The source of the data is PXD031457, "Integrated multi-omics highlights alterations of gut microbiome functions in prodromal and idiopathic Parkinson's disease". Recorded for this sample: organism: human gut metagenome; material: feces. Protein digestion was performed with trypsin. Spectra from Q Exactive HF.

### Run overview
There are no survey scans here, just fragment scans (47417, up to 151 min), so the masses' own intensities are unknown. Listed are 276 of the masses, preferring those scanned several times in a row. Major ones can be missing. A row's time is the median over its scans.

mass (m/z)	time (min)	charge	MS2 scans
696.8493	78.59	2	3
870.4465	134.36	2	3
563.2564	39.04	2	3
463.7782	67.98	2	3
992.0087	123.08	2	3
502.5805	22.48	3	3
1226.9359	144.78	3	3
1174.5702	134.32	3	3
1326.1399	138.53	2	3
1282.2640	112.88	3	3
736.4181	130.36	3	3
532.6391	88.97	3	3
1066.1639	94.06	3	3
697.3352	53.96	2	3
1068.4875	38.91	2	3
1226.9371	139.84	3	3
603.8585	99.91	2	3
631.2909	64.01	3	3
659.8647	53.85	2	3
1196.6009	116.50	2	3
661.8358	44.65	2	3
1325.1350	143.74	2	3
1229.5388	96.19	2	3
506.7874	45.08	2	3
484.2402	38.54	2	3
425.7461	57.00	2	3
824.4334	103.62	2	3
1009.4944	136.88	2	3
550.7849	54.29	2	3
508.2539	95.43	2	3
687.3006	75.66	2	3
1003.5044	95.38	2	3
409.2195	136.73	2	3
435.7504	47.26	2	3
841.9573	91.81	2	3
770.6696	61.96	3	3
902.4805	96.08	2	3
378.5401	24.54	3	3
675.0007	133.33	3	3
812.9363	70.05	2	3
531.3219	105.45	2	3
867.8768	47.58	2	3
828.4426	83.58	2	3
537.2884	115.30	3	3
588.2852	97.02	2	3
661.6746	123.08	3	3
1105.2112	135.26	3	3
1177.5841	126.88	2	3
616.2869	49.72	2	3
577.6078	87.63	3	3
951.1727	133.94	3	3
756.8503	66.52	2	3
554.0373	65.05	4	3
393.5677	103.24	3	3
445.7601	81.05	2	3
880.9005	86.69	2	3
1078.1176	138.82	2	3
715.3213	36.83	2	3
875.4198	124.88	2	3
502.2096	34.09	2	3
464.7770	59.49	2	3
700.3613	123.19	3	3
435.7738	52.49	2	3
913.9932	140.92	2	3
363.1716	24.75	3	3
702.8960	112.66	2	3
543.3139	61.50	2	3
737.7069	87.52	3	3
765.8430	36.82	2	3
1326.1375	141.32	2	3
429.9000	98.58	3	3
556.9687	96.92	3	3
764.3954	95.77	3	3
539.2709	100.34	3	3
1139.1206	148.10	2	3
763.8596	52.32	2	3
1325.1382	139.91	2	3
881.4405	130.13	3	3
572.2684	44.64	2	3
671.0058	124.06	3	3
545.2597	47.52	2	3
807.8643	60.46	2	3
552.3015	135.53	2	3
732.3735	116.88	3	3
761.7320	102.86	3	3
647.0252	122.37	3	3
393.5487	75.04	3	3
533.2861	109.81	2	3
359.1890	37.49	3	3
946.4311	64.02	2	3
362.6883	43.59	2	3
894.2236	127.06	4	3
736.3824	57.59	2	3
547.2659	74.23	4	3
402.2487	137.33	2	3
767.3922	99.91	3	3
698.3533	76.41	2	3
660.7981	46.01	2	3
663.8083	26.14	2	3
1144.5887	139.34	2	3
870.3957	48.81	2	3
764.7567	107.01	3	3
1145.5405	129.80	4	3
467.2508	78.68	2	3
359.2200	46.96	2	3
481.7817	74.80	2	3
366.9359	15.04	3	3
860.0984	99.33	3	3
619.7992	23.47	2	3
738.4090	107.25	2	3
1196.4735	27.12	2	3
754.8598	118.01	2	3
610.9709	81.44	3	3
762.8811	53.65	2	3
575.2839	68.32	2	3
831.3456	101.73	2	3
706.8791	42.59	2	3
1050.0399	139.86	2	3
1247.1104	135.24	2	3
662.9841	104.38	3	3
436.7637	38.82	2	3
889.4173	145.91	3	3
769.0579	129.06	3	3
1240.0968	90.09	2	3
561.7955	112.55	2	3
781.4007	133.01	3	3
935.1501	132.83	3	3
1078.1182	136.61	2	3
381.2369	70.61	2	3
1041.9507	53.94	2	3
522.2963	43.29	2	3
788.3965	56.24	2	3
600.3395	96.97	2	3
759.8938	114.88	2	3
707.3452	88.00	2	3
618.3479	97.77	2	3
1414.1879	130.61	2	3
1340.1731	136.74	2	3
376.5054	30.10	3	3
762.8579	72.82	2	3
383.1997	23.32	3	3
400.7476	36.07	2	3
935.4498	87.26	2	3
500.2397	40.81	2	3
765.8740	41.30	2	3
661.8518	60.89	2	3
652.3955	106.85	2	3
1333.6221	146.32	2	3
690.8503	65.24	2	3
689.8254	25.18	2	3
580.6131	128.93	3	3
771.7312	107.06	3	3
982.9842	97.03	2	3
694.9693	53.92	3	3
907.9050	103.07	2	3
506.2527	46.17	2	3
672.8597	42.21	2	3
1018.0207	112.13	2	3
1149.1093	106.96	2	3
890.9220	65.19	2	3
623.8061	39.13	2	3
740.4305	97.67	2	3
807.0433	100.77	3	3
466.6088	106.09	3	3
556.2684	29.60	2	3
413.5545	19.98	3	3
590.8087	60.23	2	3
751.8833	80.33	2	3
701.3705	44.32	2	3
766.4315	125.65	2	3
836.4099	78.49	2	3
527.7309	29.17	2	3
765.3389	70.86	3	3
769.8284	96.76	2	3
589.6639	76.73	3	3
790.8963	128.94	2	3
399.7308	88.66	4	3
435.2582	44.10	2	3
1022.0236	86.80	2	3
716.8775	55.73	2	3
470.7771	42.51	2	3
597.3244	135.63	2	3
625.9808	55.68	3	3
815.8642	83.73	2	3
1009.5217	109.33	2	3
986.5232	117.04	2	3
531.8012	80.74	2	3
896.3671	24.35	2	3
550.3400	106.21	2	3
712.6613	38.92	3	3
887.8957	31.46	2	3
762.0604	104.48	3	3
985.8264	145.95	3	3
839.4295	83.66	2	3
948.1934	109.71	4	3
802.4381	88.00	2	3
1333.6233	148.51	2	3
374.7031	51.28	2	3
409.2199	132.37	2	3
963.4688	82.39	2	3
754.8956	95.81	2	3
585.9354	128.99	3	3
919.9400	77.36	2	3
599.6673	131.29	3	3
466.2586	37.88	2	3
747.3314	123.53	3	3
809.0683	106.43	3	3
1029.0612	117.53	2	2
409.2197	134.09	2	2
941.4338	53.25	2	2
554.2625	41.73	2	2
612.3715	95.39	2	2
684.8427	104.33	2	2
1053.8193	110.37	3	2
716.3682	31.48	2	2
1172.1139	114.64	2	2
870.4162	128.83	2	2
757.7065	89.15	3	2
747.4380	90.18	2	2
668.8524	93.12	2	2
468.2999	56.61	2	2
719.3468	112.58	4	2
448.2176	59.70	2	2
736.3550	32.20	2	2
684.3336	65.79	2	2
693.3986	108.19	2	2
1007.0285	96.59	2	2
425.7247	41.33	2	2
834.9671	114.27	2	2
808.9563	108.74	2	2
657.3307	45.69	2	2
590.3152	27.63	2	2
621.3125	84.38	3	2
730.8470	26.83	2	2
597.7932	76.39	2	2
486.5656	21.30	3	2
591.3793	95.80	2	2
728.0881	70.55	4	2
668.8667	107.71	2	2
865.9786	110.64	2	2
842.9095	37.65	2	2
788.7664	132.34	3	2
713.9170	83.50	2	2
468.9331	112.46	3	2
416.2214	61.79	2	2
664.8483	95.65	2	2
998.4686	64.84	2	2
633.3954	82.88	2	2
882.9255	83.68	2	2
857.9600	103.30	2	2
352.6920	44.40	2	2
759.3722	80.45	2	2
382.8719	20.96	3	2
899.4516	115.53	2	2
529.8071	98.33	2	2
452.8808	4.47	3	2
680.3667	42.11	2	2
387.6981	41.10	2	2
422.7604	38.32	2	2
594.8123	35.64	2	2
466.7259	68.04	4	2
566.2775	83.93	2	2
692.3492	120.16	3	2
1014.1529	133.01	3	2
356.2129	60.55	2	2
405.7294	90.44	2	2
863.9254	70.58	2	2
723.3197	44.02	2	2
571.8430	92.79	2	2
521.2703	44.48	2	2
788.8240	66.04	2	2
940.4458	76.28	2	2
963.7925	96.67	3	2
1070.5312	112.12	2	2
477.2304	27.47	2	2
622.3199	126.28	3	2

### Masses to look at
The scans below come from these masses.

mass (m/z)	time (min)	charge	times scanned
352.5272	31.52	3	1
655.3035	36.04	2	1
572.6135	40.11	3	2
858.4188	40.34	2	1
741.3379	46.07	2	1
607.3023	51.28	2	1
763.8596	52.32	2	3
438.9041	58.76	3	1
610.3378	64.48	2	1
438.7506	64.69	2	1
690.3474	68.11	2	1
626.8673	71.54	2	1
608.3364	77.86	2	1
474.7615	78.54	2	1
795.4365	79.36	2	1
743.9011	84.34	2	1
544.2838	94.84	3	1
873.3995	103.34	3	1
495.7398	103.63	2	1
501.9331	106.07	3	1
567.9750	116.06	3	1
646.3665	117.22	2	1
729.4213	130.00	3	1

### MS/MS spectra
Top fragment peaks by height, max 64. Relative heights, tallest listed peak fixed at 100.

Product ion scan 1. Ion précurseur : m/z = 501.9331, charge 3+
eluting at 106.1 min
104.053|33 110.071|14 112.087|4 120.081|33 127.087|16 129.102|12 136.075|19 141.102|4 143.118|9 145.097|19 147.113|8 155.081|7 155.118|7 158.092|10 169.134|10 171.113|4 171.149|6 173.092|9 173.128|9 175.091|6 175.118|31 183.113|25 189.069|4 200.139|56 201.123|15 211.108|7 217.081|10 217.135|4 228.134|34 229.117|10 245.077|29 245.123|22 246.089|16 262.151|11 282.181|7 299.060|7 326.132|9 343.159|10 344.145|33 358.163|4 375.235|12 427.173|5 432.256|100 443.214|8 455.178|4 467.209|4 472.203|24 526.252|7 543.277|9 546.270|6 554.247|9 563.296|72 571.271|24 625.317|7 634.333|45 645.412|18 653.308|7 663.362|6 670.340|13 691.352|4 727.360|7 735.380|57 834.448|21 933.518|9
Possible identities:
1. NLDEVVVTAMGISR | very strong
Fragment ions: 104.053 = immonium M, 112.087 = immonium R-17, 143.118 = internal GI-28, 145.097 = internal TA-28, 155.081 = internal TA-18, 158.092 = y1-17, 171.113 = internal GI, 173.092 = internal TA, 173.128 = internal VT-28, 175.118 = y1, 183.113 = internal VT-18, 189.069 = internal MG, 200.139 = a2, 201.123 = internal VT, 211.108 = b2-17, 217.081 = internal DE-28, 228.134 = b2, 229.117 = internal LD, 245.077 = internal DE, 245.123 = y2-17, 262.151 = y2, 326.132 = b3-17, 343.159 = b3, 344.145 = internal DEV, 358.163 = internal LDE, 375.235 = y3, 432.256 = y4, 443.214 = internal DEVV, 455.178 = b4-17, 472.203 = b4, 543.277 = a5, 546.270 = y5-17, 554.247 = b5-17, 563.296 = y5, 571.271 = b5, 634.333 = y6, 653.308 = b6-17, 670.340 = b6, 735.380 = y7, 834.448 = y8, 933.518 = y9

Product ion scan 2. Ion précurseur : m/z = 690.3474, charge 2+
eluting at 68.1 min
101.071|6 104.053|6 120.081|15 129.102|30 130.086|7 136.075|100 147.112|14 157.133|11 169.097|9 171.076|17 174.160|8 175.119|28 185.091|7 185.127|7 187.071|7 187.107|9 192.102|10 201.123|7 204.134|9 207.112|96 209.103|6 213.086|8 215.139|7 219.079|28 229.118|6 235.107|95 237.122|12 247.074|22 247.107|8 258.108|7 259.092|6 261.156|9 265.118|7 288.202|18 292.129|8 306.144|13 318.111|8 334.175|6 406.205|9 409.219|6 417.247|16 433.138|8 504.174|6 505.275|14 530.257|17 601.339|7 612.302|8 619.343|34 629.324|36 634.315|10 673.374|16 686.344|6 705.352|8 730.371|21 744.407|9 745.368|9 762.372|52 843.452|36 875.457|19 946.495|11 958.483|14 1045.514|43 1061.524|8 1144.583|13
Possible identities:
1. AYVSDLTPDEIR at M+1 | very strong
Fragment ions: 136.075 = immonium Y, 169.097 = internal VS-18, 175.119 = y1, 185.091 = internal PD-28, 187.107 = internal VS, 201.123 = internal DL-28, 207.112 = a2, 213.086 = internal PD, 215.139 = internal LT, 229.118 = internal DL, 235.107 = b2, 288.202 = y2, 334.175 = b3, 417.247 = y3, 612.302 = y5-17, 629.324 = y5, 730.371 = y6, 843.452 = y7, 958.483 = y8, 1045.514 = y9, 1144.583 = y10

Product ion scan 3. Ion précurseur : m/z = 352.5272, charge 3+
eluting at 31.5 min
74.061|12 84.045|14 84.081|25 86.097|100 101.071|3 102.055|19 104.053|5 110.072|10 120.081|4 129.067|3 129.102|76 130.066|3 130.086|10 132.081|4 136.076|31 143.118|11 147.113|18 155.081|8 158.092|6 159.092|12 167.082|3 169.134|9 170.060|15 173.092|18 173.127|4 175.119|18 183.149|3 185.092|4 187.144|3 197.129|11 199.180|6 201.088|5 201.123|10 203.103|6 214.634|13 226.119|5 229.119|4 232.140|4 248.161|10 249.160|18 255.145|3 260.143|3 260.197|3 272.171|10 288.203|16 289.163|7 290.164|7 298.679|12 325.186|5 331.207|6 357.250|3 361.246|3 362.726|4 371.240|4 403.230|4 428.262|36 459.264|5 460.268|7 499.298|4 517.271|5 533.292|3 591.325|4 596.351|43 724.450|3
Possible identities:
1. AEMKPQVPR | very strong
Fragment ions: 84.045 = immonium E-18, 84.081 = immonium K-17, 101.071 = immonium Q, 102.055 = immonium E, 104.053 = immonium M, 158.092 = y1-17, 173.092 = a2, 175.119 = y1, 201.088 = b2, 255.145 = y2-17, 272.171 = y2, 290.164 = y5-17^2+, 298.679 = y5^2+, 362.726 = y6^2+, 371.240 = y3, 499.298 = y4, 596.351 = y5, 724.450 = y6

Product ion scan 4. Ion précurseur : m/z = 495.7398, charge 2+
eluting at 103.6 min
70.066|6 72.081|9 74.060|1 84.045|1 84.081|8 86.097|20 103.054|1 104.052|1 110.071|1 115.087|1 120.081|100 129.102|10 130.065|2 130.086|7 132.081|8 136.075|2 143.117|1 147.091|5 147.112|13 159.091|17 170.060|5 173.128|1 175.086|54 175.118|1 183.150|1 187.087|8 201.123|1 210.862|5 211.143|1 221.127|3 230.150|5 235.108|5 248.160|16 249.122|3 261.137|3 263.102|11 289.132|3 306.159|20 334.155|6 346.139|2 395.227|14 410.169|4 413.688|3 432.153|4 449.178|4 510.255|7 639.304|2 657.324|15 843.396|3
Possible identities:
1. FWFDFTK | very strong
Fragment ions: 74.060 = immonium T, 84.081 = immonium K-17, 120.081 = immonium F, 129.102 = y1-18, 130.086 = y1-17, 147.112 = y1, 159.091 = immonium W, 221.127 = internal FT-28, 230.150 = y2-18, 235.108 = internal FD-28, 248.160 = y2, 249.122 = internal FT, 263.102 = internal FD, 306.159 = a2, 334.155 = b2, 395.227 = y3, 410.169 = internal FDF, 413.688 = y6-17^2+, 449.178 = internal WFD, 510.255 = y4, 657.324 = y5, 843.396 = y6

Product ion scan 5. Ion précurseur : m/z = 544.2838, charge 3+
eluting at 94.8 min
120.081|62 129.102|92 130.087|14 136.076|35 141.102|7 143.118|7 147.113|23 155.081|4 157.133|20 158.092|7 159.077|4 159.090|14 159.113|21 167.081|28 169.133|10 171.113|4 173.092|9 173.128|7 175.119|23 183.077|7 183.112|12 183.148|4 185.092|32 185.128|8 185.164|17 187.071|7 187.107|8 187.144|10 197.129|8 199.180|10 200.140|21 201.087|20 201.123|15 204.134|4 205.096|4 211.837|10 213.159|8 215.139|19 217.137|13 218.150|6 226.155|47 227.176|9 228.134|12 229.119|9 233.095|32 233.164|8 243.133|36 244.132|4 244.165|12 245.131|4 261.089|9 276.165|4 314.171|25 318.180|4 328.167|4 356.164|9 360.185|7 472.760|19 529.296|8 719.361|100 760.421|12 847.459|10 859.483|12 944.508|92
Possible identities:
1. EMIEAIPKPNFWR | very strong
Fragment ions: 120.081 = immonium F, 158.092 = y1-17, 159.090 = immonium W, 175.119 = y1, 233.095 = a2, 261.089 = b2, 314.171 = internal IEA, 356.164 = b3-18, 360.185 = y5^2+, 472.760 = y7^2+, 529.296 = y8^2+, 719.361 = y5, 847.459 = y6, 944.508 = y7

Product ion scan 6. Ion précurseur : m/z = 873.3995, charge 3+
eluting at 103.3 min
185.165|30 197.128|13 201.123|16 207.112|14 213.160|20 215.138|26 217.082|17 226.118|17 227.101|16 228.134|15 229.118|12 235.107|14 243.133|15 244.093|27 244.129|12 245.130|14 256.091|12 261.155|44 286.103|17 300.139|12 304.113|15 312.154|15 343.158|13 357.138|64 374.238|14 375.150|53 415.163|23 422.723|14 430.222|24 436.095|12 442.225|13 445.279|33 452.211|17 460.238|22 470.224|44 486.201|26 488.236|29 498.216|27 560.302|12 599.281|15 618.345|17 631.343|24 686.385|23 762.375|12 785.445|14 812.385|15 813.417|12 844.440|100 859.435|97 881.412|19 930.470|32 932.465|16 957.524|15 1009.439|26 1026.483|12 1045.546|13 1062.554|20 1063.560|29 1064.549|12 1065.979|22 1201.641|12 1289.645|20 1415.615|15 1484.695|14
Possible identities: no confident match

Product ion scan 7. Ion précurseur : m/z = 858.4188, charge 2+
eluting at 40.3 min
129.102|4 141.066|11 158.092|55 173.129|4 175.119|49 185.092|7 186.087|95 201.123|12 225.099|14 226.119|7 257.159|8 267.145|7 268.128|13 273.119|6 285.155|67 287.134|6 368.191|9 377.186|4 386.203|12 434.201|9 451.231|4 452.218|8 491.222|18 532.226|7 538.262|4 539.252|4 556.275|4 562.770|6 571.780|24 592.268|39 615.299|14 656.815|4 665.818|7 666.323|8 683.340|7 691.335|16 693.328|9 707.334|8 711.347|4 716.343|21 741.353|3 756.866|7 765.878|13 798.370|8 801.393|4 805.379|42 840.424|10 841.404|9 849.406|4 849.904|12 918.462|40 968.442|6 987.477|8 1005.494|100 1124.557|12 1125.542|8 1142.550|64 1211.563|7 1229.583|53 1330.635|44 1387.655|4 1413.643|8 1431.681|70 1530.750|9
Possible identities:
1. NAVTTSHSLNVTGGSDR | very strong
Fragment ions: 158.092 = a2, 173.129 = internal VT-28, 175.119 = y1, 186.087 = b2, 201.123 = internal VT, 225.099 = internal SH, 257.159 = a3, 267.145 = b3-18, 268.128 = b3-17, 273.119 = y2-17, 285.155 = b3, 368.191 = b4-18, 386.203 = b4, 434.201 = y4, 491.222 = y5, 556.275 = b6-18, 562.770 = y11-18^2+, 571.780 = y11^2+, 592.268 = y6, 615.299 = y12^2+, 656.815 = y13-18^2+, 665.818 = y13^2+, 666.323 = y13^2+ iso1, 691.335 = y7, 693.328 = b7-18, 707.334 = y14-18^2+, 711.347 = b7, 716.343 = y14^2+, 756.866 = y15-18^2+, 765.878 = y15^2+, 798.370 = b8, 801.393 = y16^2+, 805.379 = y8, 849.406 = precursor-18^2+, 849.904 = precursor-17^2+, 918.462 = y9, 987.477 = y10-18, 1005.494 = y10, 1142.550 = y11, 1229.583 = y12, 1330.635 = y13, 1431.681 = y14, 1530.750 = y15

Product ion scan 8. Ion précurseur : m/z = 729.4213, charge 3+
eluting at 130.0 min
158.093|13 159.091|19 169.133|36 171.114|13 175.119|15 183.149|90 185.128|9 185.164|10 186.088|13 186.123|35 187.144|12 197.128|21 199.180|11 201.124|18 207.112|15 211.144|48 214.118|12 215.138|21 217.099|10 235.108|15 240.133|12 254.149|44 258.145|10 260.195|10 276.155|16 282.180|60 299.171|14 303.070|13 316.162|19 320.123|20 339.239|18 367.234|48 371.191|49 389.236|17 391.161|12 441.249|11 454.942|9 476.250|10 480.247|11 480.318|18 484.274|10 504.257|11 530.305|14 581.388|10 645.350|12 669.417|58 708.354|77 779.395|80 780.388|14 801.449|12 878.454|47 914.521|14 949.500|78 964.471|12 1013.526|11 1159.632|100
Possible identities:
1. FSVLTPVGLLPIAVAGFDIEK | very strong
Fragment ions: 207.112 = a2, 217.099 = b2-18, 235.108 = b2, 254.149 = internal PVG, 258.145 = y2-18, 276.155 = y2, 282.180 = internal PIA, 299.171 = internal AVAG, 316.162 = b3-18, 320.123 = internal GFD, 367.234 = internal PVGL, 389.236 = y3, 391.161 = internal AGFD, 480.318 = internal PVGLL, 504.257 = y4, 530.305 = b5-18, 645.350 = b6, 708.354 = y6, 779.395 = y7, 801.449 = b8, 878.454 = y8, 914.521 = b9, 949.500 = y9, 1159.632 = y11

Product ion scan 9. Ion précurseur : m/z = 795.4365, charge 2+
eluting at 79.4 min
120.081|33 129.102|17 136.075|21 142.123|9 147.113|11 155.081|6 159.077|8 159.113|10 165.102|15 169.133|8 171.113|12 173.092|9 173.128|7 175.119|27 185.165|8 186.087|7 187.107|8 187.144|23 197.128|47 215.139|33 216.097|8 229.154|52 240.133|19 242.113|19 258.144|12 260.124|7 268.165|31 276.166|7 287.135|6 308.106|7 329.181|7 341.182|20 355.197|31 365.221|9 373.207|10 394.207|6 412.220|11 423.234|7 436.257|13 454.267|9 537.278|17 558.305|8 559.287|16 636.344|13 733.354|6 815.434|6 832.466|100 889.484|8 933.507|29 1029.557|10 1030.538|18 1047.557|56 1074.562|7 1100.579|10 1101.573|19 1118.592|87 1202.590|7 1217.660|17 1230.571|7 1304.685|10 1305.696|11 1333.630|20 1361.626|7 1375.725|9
Possible identities:
1. LTASVANTPVVNFTR | very strong
Fragment ions: 120.081 = immonium F, 155.081 = internal TA-18, 159.077 = internal AS, 159.113 = internal SV-28, 171.113 = internal VA, 173.092 = internal TA, 175.119 = y1, 186.087 = internal AN, 187.107 = internal SV, 187.144 = a2, 197.128 = b2-18, 215.139 = b2, 216.097 = internal NT, 240.133 = internal ASV-18, 242.113 = internal TAS-18, 258.144 = internal ASV, 260.124 = internal TAS, 268.165 = b3-18, 276.166 = y2, 287.135 = internal ANT, 329.181 = internal ASVA, 355.197 = b4-18, 373.207 = b4, 412.220 = internal NTPV, 423.234 = y3, 454.267 = b5-18, 537.278 = y4, 636.344 = y5, 815.434 = y7-17, 832.466 = y7, 933.507 = y8, 1029.557 = y9-18, 1030.538 = y9-17, 1047.557 = y9, 1100.579 = y10-18, 1101.573 = y10-17, 1118.592 = y10, 1217.660 = y11, 1304.685 = y12, 1305.696 = y12 iso1, 1375.725 = y13

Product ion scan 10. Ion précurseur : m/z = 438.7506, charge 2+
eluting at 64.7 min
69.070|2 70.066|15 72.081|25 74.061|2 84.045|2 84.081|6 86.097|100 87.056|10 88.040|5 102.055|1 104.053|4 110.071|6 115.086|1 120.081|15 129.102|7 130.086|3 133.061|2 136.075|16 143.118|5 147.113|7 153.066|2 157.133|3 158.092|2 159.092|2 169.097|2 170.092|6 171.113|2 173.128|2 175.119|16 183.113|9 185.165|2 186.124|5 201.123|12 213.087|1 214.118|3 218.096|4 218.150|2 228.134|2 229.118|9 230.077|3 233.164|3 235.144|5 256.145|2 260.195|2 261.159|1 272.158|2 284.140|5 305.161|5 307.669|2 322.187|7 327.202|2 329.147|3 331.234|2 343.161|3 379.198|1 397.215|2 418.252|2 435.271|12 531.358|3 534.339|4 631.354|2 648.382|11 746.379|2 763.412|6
Possible identities:
1. LDNVIFR | weak
2. IDNVIFR | weak
Fragment ions under the best match: 72.081 = immonium V, 86.097 = immonium L/I, 87.056 = immonium N, 88.040 = immonium D, 120.081 = immonium F, 158.092 = y1-17, 175.119 = y1, 186.124 = internal NV-28, 201.123 = a2, 214.118 = internal NV, 229.118 = b2, 230.077 = internal DN, 233.164 = internal IF-28, 261.159 = internal IF, 305.161 = y2-17, 322.187 = y2, 327.202 = internal NVI, 329.147 = internal DNV, 343.161 = b3, 435.271 = y3, 534.339 = y4, 631.354 = y5-17, 648.382 = y5, 746.379 = y6-17, 763.412 = y6

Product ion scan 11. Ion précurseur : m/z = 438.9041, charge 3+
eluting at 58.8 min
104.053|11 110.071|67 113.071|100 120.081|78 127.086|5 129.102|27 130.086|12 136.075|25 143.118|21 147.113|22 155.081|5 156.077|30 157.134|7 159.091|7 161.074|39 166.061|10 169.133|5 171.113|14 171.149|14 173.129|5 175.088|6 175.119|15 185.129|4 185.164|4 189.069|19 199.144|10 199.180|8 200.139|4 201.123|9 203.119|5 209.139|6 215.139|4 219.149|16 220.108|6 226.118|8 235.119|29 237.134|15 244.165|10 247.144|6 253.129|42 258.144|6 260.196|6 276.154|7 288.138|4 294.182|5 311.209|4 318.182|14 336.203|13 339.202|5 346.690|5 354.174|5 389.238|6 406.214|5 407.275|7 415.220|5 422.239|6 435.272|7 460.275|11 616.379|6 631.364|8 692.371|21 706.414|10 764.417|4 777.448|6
Possible identities:
1. GMVVVHPGAITPH | very strong
Fragment ions: 104.053 = immonium M, 110.071 = immonium H, 156.077 = y1, 161.074 = a2, 189.069 = b2, 226.118 = internal PGA, 235.119 = y2-18, 253.129 = y2, 288.138 = b3, 336.203 = internal VVH, 339.202 = internal PGAI, 346.690 = y7^2+, 354.174 = y3, 406.214 = y8-18^2+, 415.220 = y8^2+, 435.272 = internal VVVH, 692.371 = y7

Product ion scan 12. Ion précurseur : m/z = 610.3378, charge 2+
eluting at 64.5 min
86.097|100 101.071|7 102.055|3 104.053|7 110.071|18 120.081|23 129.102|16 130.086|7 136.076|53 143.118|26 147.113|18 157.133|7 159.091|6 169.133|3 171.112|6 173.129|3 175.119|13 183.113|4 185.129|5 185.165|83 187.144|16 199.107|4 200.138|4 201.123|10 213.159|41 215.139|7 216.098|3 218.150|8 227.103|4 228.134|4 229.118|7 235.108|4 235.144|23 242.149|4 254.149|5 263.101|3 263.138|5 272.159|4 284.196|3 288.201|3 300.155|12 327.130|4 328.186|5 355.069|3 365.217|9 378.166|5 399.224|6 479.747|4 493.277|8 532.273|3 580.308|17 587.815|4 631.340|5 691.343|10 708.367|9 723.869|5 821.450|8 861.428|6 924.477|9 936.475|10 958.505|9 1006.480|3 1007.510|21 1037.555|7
Possible identities:
1. VLADIQSGAFAK | very strong
Fragment ions: 86.097 = immonium L/I, 101.071 = immonium Q, 120.081 = immonium F, 129.102 = y1-18, 130.086 = y1-17, 147.113 = y1, 157.133 = internal LA-28, 185.129 = internal LA, 185.165 = a2, 200.138 = y2-18, 201.123 = y2-17, 213.159 = b2, 216.098 = internal QS, 218.150 = y2, 229.118 = internal DI, 242.149 = internal IQ, 284.196 = b3, 300.155 = internal LAD, 365.217 = y3, 399.224 = b4, 493.277 = y5, 580.308 = y6, 691.343 = y7-17, 708.367 = y7, 821.450 = y8, 936.475 = y9, 1007.510 = y10

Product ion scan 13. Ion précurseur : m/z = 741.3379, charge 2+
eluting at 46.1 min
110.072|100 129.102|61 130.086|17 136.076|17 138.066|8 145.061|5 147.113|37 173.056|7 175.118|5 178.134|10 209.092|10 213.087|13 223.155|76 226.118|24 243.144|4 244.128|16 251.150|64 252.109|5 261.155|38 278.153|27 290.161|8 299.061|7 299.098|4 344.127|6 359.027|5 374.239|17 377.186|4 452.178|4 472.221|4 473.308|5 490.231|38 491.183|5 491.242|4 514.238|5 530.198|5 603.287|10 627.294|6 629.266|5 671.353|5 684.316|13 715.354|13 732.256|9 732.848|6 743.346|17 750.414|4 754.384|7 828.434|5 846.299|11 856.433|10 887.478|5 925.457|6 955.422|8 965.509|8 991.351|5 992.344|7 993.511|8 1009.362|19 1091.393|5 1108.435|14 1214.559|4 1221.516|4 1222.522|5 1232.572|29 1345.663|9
Possible identities:
1. N(deam)GSGYDHNYVLNK | strong
Fragment ions: 110.072 = immonium H, 129.102 = y1-18, 130.086 = y1-17, 136.076 = immonium Y, 145.061 = a2, 147.113 = y1, 173.056 = b2, 243.144 = y2-18, 244.128 = y2-17, 261.155 = y2, 299.098 = b4-18, 374.239 = y3, 473.308 = y4, 514.238 = internal HNYV, 530.198 = internal YDHN, 603.287 = y10-17^2+, 732.256 = b7, 750.414 = y6, 846.299 = b8, 887.478 = y7, 991.351 = b9-18, 992.344 = b9-17, 1009.362 = b9, 1108.435 = b10, 1221.516 = b11, 1222.522 = b11 iso1

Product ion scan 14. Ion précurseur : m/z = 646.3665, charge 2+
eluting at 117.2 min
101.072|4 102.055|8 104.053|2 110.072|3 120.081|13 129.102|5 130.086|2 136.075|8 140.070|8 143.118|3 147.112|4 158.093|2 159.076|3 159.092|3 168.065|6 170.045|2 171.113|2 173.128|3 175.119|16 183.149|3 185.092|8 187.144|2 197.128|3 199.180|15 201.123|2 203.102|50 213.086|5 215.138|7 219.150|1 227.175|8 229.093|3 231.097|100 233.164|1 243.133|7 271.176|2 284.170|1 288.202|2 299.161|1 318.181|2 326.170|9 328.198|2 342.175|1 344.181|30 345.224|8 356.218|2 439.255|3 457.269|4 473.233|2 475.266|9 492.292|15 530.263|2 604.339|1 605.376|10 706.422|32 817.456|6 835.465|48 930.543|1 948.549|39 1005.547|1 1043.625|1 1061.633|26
Possible identities:
1. TELLETIFGIR | strong
Fragment ions: 102.055 = immonium E, 120.081 = immonium F, 143.118 = internal GI-28, 158.093 = y1-17, 171.113 = internal GI, 175.119 = y1, 187.144 = internal TI-28, 197.128 = internal TI-18, 199.180 = internal LL-28, 203.102 = a2, 213.086 = b2-18, 215.138 = internal TI, 227.175 = internal LL, 231.097 = b2, 243.133 = internal EL, 271.176 = y2-17, 288.202 = y2, 318.181 = internal IFG, 326.170 = b3-18, 328.198 = y3-17, 344.181 = b3, 345.224 = y3, 356.218 = internal ELL, 439.255 = b4-18, 457.269 = b4, 475.266 = y4-17, 492.292 = y4, 605.376 = y5, 706.422 = y6, 817.456 = y7-18, 835.465 = y7, 930.543 = y8-18, 948.549 = y8, 1043.625 = y9-18, 1061.633 = y9

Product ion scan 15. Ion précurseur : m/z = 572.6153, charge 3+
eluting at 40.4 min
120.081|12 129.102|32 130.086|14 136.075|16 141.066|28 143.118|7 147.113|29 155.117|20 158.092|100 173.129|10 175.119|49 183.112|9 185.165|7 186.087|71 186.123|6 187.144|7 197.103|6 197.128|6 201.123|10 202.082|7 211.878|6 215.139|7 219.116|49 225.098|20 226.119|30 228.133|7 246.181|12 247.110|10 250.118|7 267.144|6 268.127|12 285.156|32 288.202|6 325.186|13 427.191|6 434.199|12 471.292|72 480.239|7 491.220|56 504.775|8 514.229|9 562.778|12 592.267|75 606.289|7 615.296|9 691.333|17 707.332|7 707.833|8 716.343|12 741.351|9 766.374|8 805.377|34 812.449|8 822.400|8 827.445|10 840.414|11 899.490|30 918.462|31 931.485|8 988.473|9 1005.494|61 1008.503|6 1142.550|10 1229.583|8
The same neutral mass as scan 7, in a different charge state and at about the same time. The peaks in common include scan 7's y7, y8, y9, y10, y11, y12, y12^2+ and y14^2+.
Possible identities:
1. NAVTTSHSLNVTGGSDR | very strong
Fragment ions: 158.092 = a2, 173.129 = internal VT-28, 175.119 = y1, 183.112 = internal VT-18, 186.087 = b2, 197.103 = internal SH-28, 201.123 = internal VT, 202.082 = internal GGS, 225.098 = internal SH, 228.133 = internal LN, 267.144 = b3-18, 268.127 = b3-17, 285.156 = b3, 427.191 = internal TTSH, 434.199 = y4, 491.220 = y5, 592.267 = y6, 606.289 = y12-18^2+, 615.296 = y12^2+, 691.333 = y7, 707.332 = y14-18^2+, 707.833 = y14-17^2+, 716.343 = y14^2+, 805.377 = y8, 918.462 = y9, 988.473 = y10-17, 1005.494 = y10, 1142.550 = y11, 1229.583 = y12

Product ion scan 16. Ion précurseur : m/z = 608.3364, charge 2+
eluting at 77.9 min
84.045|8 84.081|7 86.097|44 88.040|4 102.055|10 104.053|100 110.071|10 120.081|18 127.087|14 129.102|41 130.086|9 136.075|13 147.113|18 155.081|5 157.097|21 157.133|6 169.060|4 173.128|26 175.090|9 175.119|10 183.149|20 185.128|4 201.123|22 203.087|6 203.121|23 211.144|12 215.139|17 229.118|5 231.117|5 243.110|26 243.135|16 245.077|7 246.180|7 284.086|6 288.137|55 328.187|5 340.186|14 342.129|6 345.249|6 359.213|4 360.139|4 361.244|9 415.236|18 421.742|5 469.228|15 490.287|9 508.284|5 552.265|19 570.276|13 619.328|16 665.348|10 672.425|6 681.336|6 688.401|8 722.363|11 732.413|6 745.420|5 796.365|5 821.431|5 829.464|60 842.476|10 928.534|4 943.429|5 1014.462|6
Possible identities:
1. GVMVPIEETIK | very strong
Fragment ions: 84.045 = immonium E-18, 84.081 = immonium K-17, 86.097 = immonium L/I, 102.055 = immonium E, 104.053 = immonium M, 129.102 = a2, 130.086 = y1-17, 147.113 = y1, 157.097 = b2, 183.149 = internal PI-28, 203.121 = internal VM-28, 211.144 = internal PI, 215.139 = internal TI, 231.117 = internal VM, 243.135 = internal IE, 288.137 = b3, 340.186 = internal PIE, 342.129 = internal EET-18, 360.139 = internal EET, 361.244 = y3, 415.236 = y7^2+, 469.228 = internal PIEE, 490.287 = y4, 570.276 = internal PIEET, 619.328 = y5, 732.413 = y6, 829.464 = y7, 928.534 = y8

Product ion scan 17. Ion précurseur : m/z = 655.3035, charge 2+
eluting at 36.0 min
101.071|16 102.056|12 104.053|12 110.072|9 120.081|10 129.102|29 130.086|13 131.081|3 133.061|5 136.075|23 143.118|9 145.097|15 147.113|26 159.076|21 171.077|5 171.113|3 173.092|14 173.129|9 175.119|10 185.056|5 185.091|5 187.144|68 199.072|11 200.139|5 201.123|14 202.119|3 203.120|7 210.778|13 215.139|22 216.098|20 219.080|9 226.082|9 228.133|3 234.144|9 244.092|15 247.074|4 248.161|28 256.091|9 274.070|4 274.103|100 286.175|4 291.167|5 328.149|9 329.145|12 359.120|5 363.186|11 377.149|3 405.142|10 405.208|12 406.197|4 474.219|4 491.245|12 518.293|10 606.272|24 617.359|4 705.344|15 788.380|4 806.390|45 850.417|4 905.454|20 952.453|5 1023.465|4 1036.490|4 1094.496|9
Possible identities:
1. TGDMVTVDQDTK | very strong
Fragment ions: 101.071 = immonium Q, 104.053 = immonium M, 129.102 = y1-18, 130.086 = y1-17, 131.081 = a2, 147.113 = y1, 159.076 = b2, 173.129 = internal VT-28, 201.123 = internal VT, 216.098 = internal DQ-28, 219.080 = internal DM-28, 244.092 = internal DQ, 247.074 = internal DM, 248.161 = y2, 256.091 = b3-18, 274.103 = b3, 359.120 = internal DQD, 363.186 = y3, 377.149 = a4, 405.142 = b4, 474.219 = y4-17, 491.245 = y4, 606.272 = y5, 705.344 = y6, 788.380 = y7-18, 806.390 = y7, 905.454 = y8, 1036.490 = y9

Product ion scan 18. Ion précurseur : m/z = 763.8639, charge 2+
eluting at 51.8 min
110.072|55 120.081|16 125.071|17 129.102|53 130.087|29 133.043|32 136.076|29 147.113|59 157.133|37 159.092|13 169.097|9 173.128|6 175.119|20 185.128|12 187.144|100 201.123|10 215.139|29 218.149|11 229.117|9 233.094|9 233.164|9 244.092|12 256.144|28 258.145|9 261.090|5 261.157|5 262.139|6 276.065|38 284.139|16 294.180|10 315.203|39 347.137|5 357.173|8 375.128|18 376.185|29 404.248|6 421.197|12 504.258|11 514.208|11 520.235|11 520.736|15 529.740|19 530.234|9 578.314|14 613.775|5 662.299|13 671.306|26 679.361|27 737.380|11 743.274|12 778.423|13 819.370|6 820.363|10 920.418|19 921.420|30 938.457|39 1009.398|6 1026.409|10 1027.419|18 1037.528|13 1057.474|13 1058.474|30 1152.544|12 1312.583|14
Possible identities:
1. TIC(cam)DVC(cam)VTSSSAVK | very strong
Fragment ions: 129.102 = y1-18, 130.087 = y1-17, 133.043 = immonium C(cam), 147.113 = y1, 187.144 = a2, 215.139 = b2, 258.145 = internal SAV, 404.248 = y4, 578.314 = y6, 679.361 = y7, 778.423 = y8, 921.420 = y9-17, 938.457 = y9, 1037.528 = y10, 1152.544 = y11, 1312.583 = y12

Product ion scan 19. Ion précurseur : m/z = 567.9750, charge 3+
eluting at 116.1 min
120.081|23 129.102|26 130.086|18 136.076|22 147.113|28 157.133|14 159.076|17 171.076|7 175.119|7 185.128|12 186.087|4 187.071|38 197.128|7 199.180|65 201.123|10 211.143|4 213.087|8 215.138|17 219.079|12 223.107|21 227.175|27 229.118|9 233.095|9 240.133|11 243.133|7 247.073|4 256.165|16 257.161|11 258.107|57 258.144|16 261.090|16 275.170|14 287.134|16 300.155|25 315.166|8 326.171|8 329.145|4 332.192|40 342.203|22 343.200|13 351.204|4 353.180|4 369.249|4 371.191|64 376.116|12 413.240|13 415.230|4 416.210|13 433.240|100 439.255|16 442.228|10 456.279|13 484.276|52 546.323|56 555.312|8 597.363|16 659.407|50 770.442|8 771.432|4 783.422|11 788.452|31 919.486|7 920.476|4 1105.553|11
Possible identities:
1. LLDAAIADMELITGQK | very strong
Fragment ions: 129.102 = y1-18, 130.086 = y1-17, 147.113 = y1, 157.133 = internal AI-28, 159.076 = internal TG, 185.128 = internal AI, 186.087 = internal GQ, 187.071 = internal DA, 197.128 = internal IT-18, 199.180 = a2, 201.123 = internal LD-28, 215.138 = internal IT, 219.079 = internal DM-28, 227.175 = b2, 229.118 = internal LD, 233.095 = internal ME-28, 243.133 = internal EL, 247.073 = internal DM, 256.165 = internal AAI, 257.161 = y2-18, 258.107 = internal DAA, 258.144 = y2-17, 261.090 = internal ME, 275.170 = y2, 287.134 = internal TGQ, 300.155 = internal LDA, 315.166 = y3-17, 332.192 = y3, 342.203 = b3, 371.191 = internal LDAA, 376.116 = internal DME, 413.240 = b4, 415.230 = y4-18, 416.210 = y4-17, 433.240 = y4, 456.279 = a5, 484.276 = b5, 546.323 = y5, 597.363 = b6, 659.407 = y6, 770.442 = y7-18, 783.422 = b8, 788.452 = y7, 919.486 = y8, 1105.553 = y10

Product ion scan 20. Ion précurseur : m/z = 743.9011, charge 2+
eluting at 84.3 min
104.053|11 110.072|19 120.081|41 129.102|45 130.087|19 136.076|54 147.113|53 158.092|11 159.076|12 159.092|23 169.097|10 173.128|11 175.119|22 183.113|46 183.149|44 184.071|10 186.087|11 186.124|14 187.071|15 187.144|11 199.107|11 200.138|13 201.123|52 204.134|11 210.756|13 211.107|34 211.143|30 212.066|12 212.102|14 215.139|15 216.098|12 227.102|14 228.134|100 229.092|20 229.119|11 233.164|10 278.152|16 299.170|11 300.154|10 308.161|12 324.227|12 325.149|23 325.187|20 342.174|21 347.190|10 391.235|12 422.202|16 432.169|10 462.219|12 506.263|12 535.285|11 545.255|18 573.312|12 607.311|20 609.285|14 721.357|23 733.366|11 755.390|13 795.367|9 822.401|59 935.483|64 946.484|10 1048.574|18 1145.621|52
Possible identities:
1. INNPILTNTDLMK | very strong
Fragment ions: 104.053 = immonium M, 129.102 = y1-18, 130.087 = y1-17, 147.113 = y1, 183.149 = internal PI-28, 187.144 = internal LT-28, 200.138 = a2, 201.123 = internal DL-28, 211.107 = b2-17, 211.143 = internal PI, 212.102 = internal NP, 215.139 = internal LT, 216.098 = internal TN, 228.134 = b2, 229.092 = internal NN, 229.119 = internal DL, 278.152 = y2, 324.227 = internal PIL, 325.149 = b3-17, 325.187 = internal NPI, 342.174 = b3, 391.235 = y3, 422.202 = b4-17, 432.169 = internal TNTD, 506.263 = y4, 535.285 = b5-17, 573.312 = y10^2+, 607.311 = y5, 721.357 = y6, 822.401 = y7, 935.483 = y8, 1048.574 = y9, 1145.621 = y10

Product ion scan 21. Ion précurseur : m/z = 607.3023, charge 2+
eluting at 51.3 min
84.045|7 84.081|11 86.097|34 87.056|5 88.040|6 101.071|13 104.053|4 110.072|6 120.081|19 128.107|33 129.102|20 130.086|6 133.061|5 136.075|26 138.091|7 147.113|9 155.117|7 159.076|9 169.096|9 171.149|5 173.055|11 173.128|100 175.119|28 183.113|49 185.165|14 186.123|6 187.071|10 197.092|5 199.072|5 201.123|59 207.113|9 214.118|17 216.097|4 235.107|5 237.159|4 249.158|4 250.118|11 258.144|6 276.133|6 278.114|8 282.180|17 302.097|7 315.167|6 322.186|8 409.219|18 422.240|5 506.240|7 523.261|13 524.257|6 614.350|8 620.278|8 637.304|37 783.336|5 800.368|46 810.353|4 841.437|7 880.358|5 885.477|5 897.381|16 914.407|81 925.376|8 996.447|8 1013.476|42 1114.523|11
Possible identities:
1. VTVNYNNSFR | very strong
Fragment ions: 87.056 = immonium N, 120.081 = immonium F, 136.075 = immonium Y, 173.128 = a2, 175.119 = y1, 183.113 = b2-18, 186.123 = internal VN-28, 201.123 = b2, 207.113 = internal SF-28, 214.118 = internal VN, 235.107 = internal SF, 250.118 = internal NY-28, 278.114 = internal NY, 282.180 = b3-18, 315.167 = internal TVN, 322.186 = y2, 409.219 = y3, 506.240 = y4-17, 523.261 = y4, 620.278 = y5-17, 637.304 = y5, 783.336 = y6-17, 800.368 = y6, 897.381 = y7-17, 914.407 = y7, 996.447 = y8-17, 1013.476 = y8, 1114.523 = y9

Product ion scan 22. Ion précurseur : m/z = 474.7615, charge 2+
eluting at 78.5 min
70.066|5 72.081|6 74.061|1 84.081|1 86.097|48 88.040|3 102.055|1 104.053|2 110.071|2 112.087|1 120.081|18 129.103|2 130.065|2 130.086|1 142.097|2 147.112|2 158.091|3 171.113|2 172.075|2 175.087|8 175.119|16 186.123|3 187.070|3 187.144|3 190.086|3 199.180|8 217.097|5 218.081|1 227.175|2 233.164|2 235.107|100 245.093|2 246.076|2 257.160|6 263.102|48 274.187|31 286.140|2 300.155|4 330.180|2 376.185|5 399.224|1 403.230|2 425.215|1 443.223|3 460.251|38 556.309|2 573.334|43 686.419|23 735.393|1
Possible identities:
1. DFLLGEVR | very strong
Fragment ions: 72.081 = immonium V, 86.097 = immonium L/I, 88.040 = a1, 102.055 = immonium E, 112.087 = immonium R-17, 120.081 = immonium F, 158.091 = y1-17, 171.113 = internal LG, 175.119 = y1, 187.070 = internal GE, 199.180 = internal LL-28, 227.175 = internal LL, 235.107 = a2, 245.093 = b2-18, 257.160 = y2-17, 263.102 = b2, 274.187 = y2, 286.140 = internal GEV, 300.155 = internal LGE, 376.185 = b3, 399.224 = internal LGEV, 403.230 = y3, 443.223 = y4-17, 460.251 = y4, 556.309 = y5-17, 573.334 = y5, 686.419 = y6

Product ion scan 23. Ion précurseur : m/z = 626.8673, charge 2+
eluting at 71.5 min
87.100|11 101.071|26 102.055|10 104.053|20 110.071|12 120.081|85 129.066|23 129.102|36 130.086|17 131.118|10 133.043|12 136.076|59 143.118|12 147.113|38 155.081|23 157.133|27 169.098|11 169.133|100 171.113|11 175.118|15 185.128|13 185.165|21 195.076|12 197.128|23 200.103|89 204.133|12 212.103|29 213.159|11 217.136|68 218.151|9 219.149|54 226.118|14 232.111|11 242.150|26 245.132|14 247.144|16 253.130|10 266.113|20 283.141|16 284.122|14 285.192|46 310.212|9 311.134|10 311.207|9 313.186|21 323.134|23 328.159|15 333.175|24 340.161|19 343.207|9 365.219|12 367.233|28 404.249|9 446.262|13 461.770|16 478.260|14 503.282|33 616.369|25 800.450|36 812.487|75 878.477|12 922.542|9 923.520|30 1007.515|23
Possible identities:
1. AGAIQPVLGIADK | very strong
Fragment ions: 101.071 = a2, 129.066 = b2, 129.102 = y1-18, 130.086 = y1-17, 147.113 = y1, 200.103 = b3, 242.150 = internal GAI, 285.192 = a4, 310.212 = internal PVL, 313.186 = b4, 333.175 = y3, 367.233 = internal PVLG, 446.262 = y4, 461.770 = y9-18^2+, 503.282 = y5, 616.369 = y6, 812.487 = y8, 922.542 = y9-18, 923.520 = y9-17

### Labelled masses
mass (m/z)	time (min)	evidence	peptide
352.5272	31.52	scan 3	AEMKPQVPR
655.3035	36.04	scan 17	TGDMVTVDQDTK
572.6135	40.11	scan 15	NAVTTSHSLNVTGGSDR
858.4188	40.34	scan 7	NAVTTSHSLNVTGGSDR
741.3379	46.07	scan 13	N(deam)GSGYDHNYVLNK
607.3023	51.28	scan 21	VTVNYNNSFR
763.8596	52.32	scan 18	TIC(cam)DVC(cam)VTSSSAVK
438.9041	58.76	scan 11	GMVVVHPGAITPH
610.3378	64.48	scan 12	VLADIQSGAFAK
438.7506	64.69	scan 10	LDNVIFR (I or L uncertain)
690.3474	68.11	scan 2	AYVSDLTPDEIR at M+1
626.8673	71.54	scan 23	AGAIQPVLGIADK
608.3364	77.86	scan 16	GVMVPIEETIK
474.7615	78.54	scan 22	DFLLGEVR
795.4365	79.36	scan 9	LTASVANTPVVNFTR
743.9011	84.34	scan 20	INNPILTNTDLMK
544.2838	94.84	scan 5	EMIEAIPKPNFWR
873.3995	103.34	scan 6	unknown
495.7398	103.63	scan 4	FWFDFTK
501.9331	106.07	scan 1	NLDEVVVTAMGISR
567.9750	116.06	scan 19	LLDAAIADMELITGQK
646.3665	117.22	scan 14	TELLETIFGIR
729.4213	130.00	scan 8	FSVLTPVGLLPIAVAGFDIEK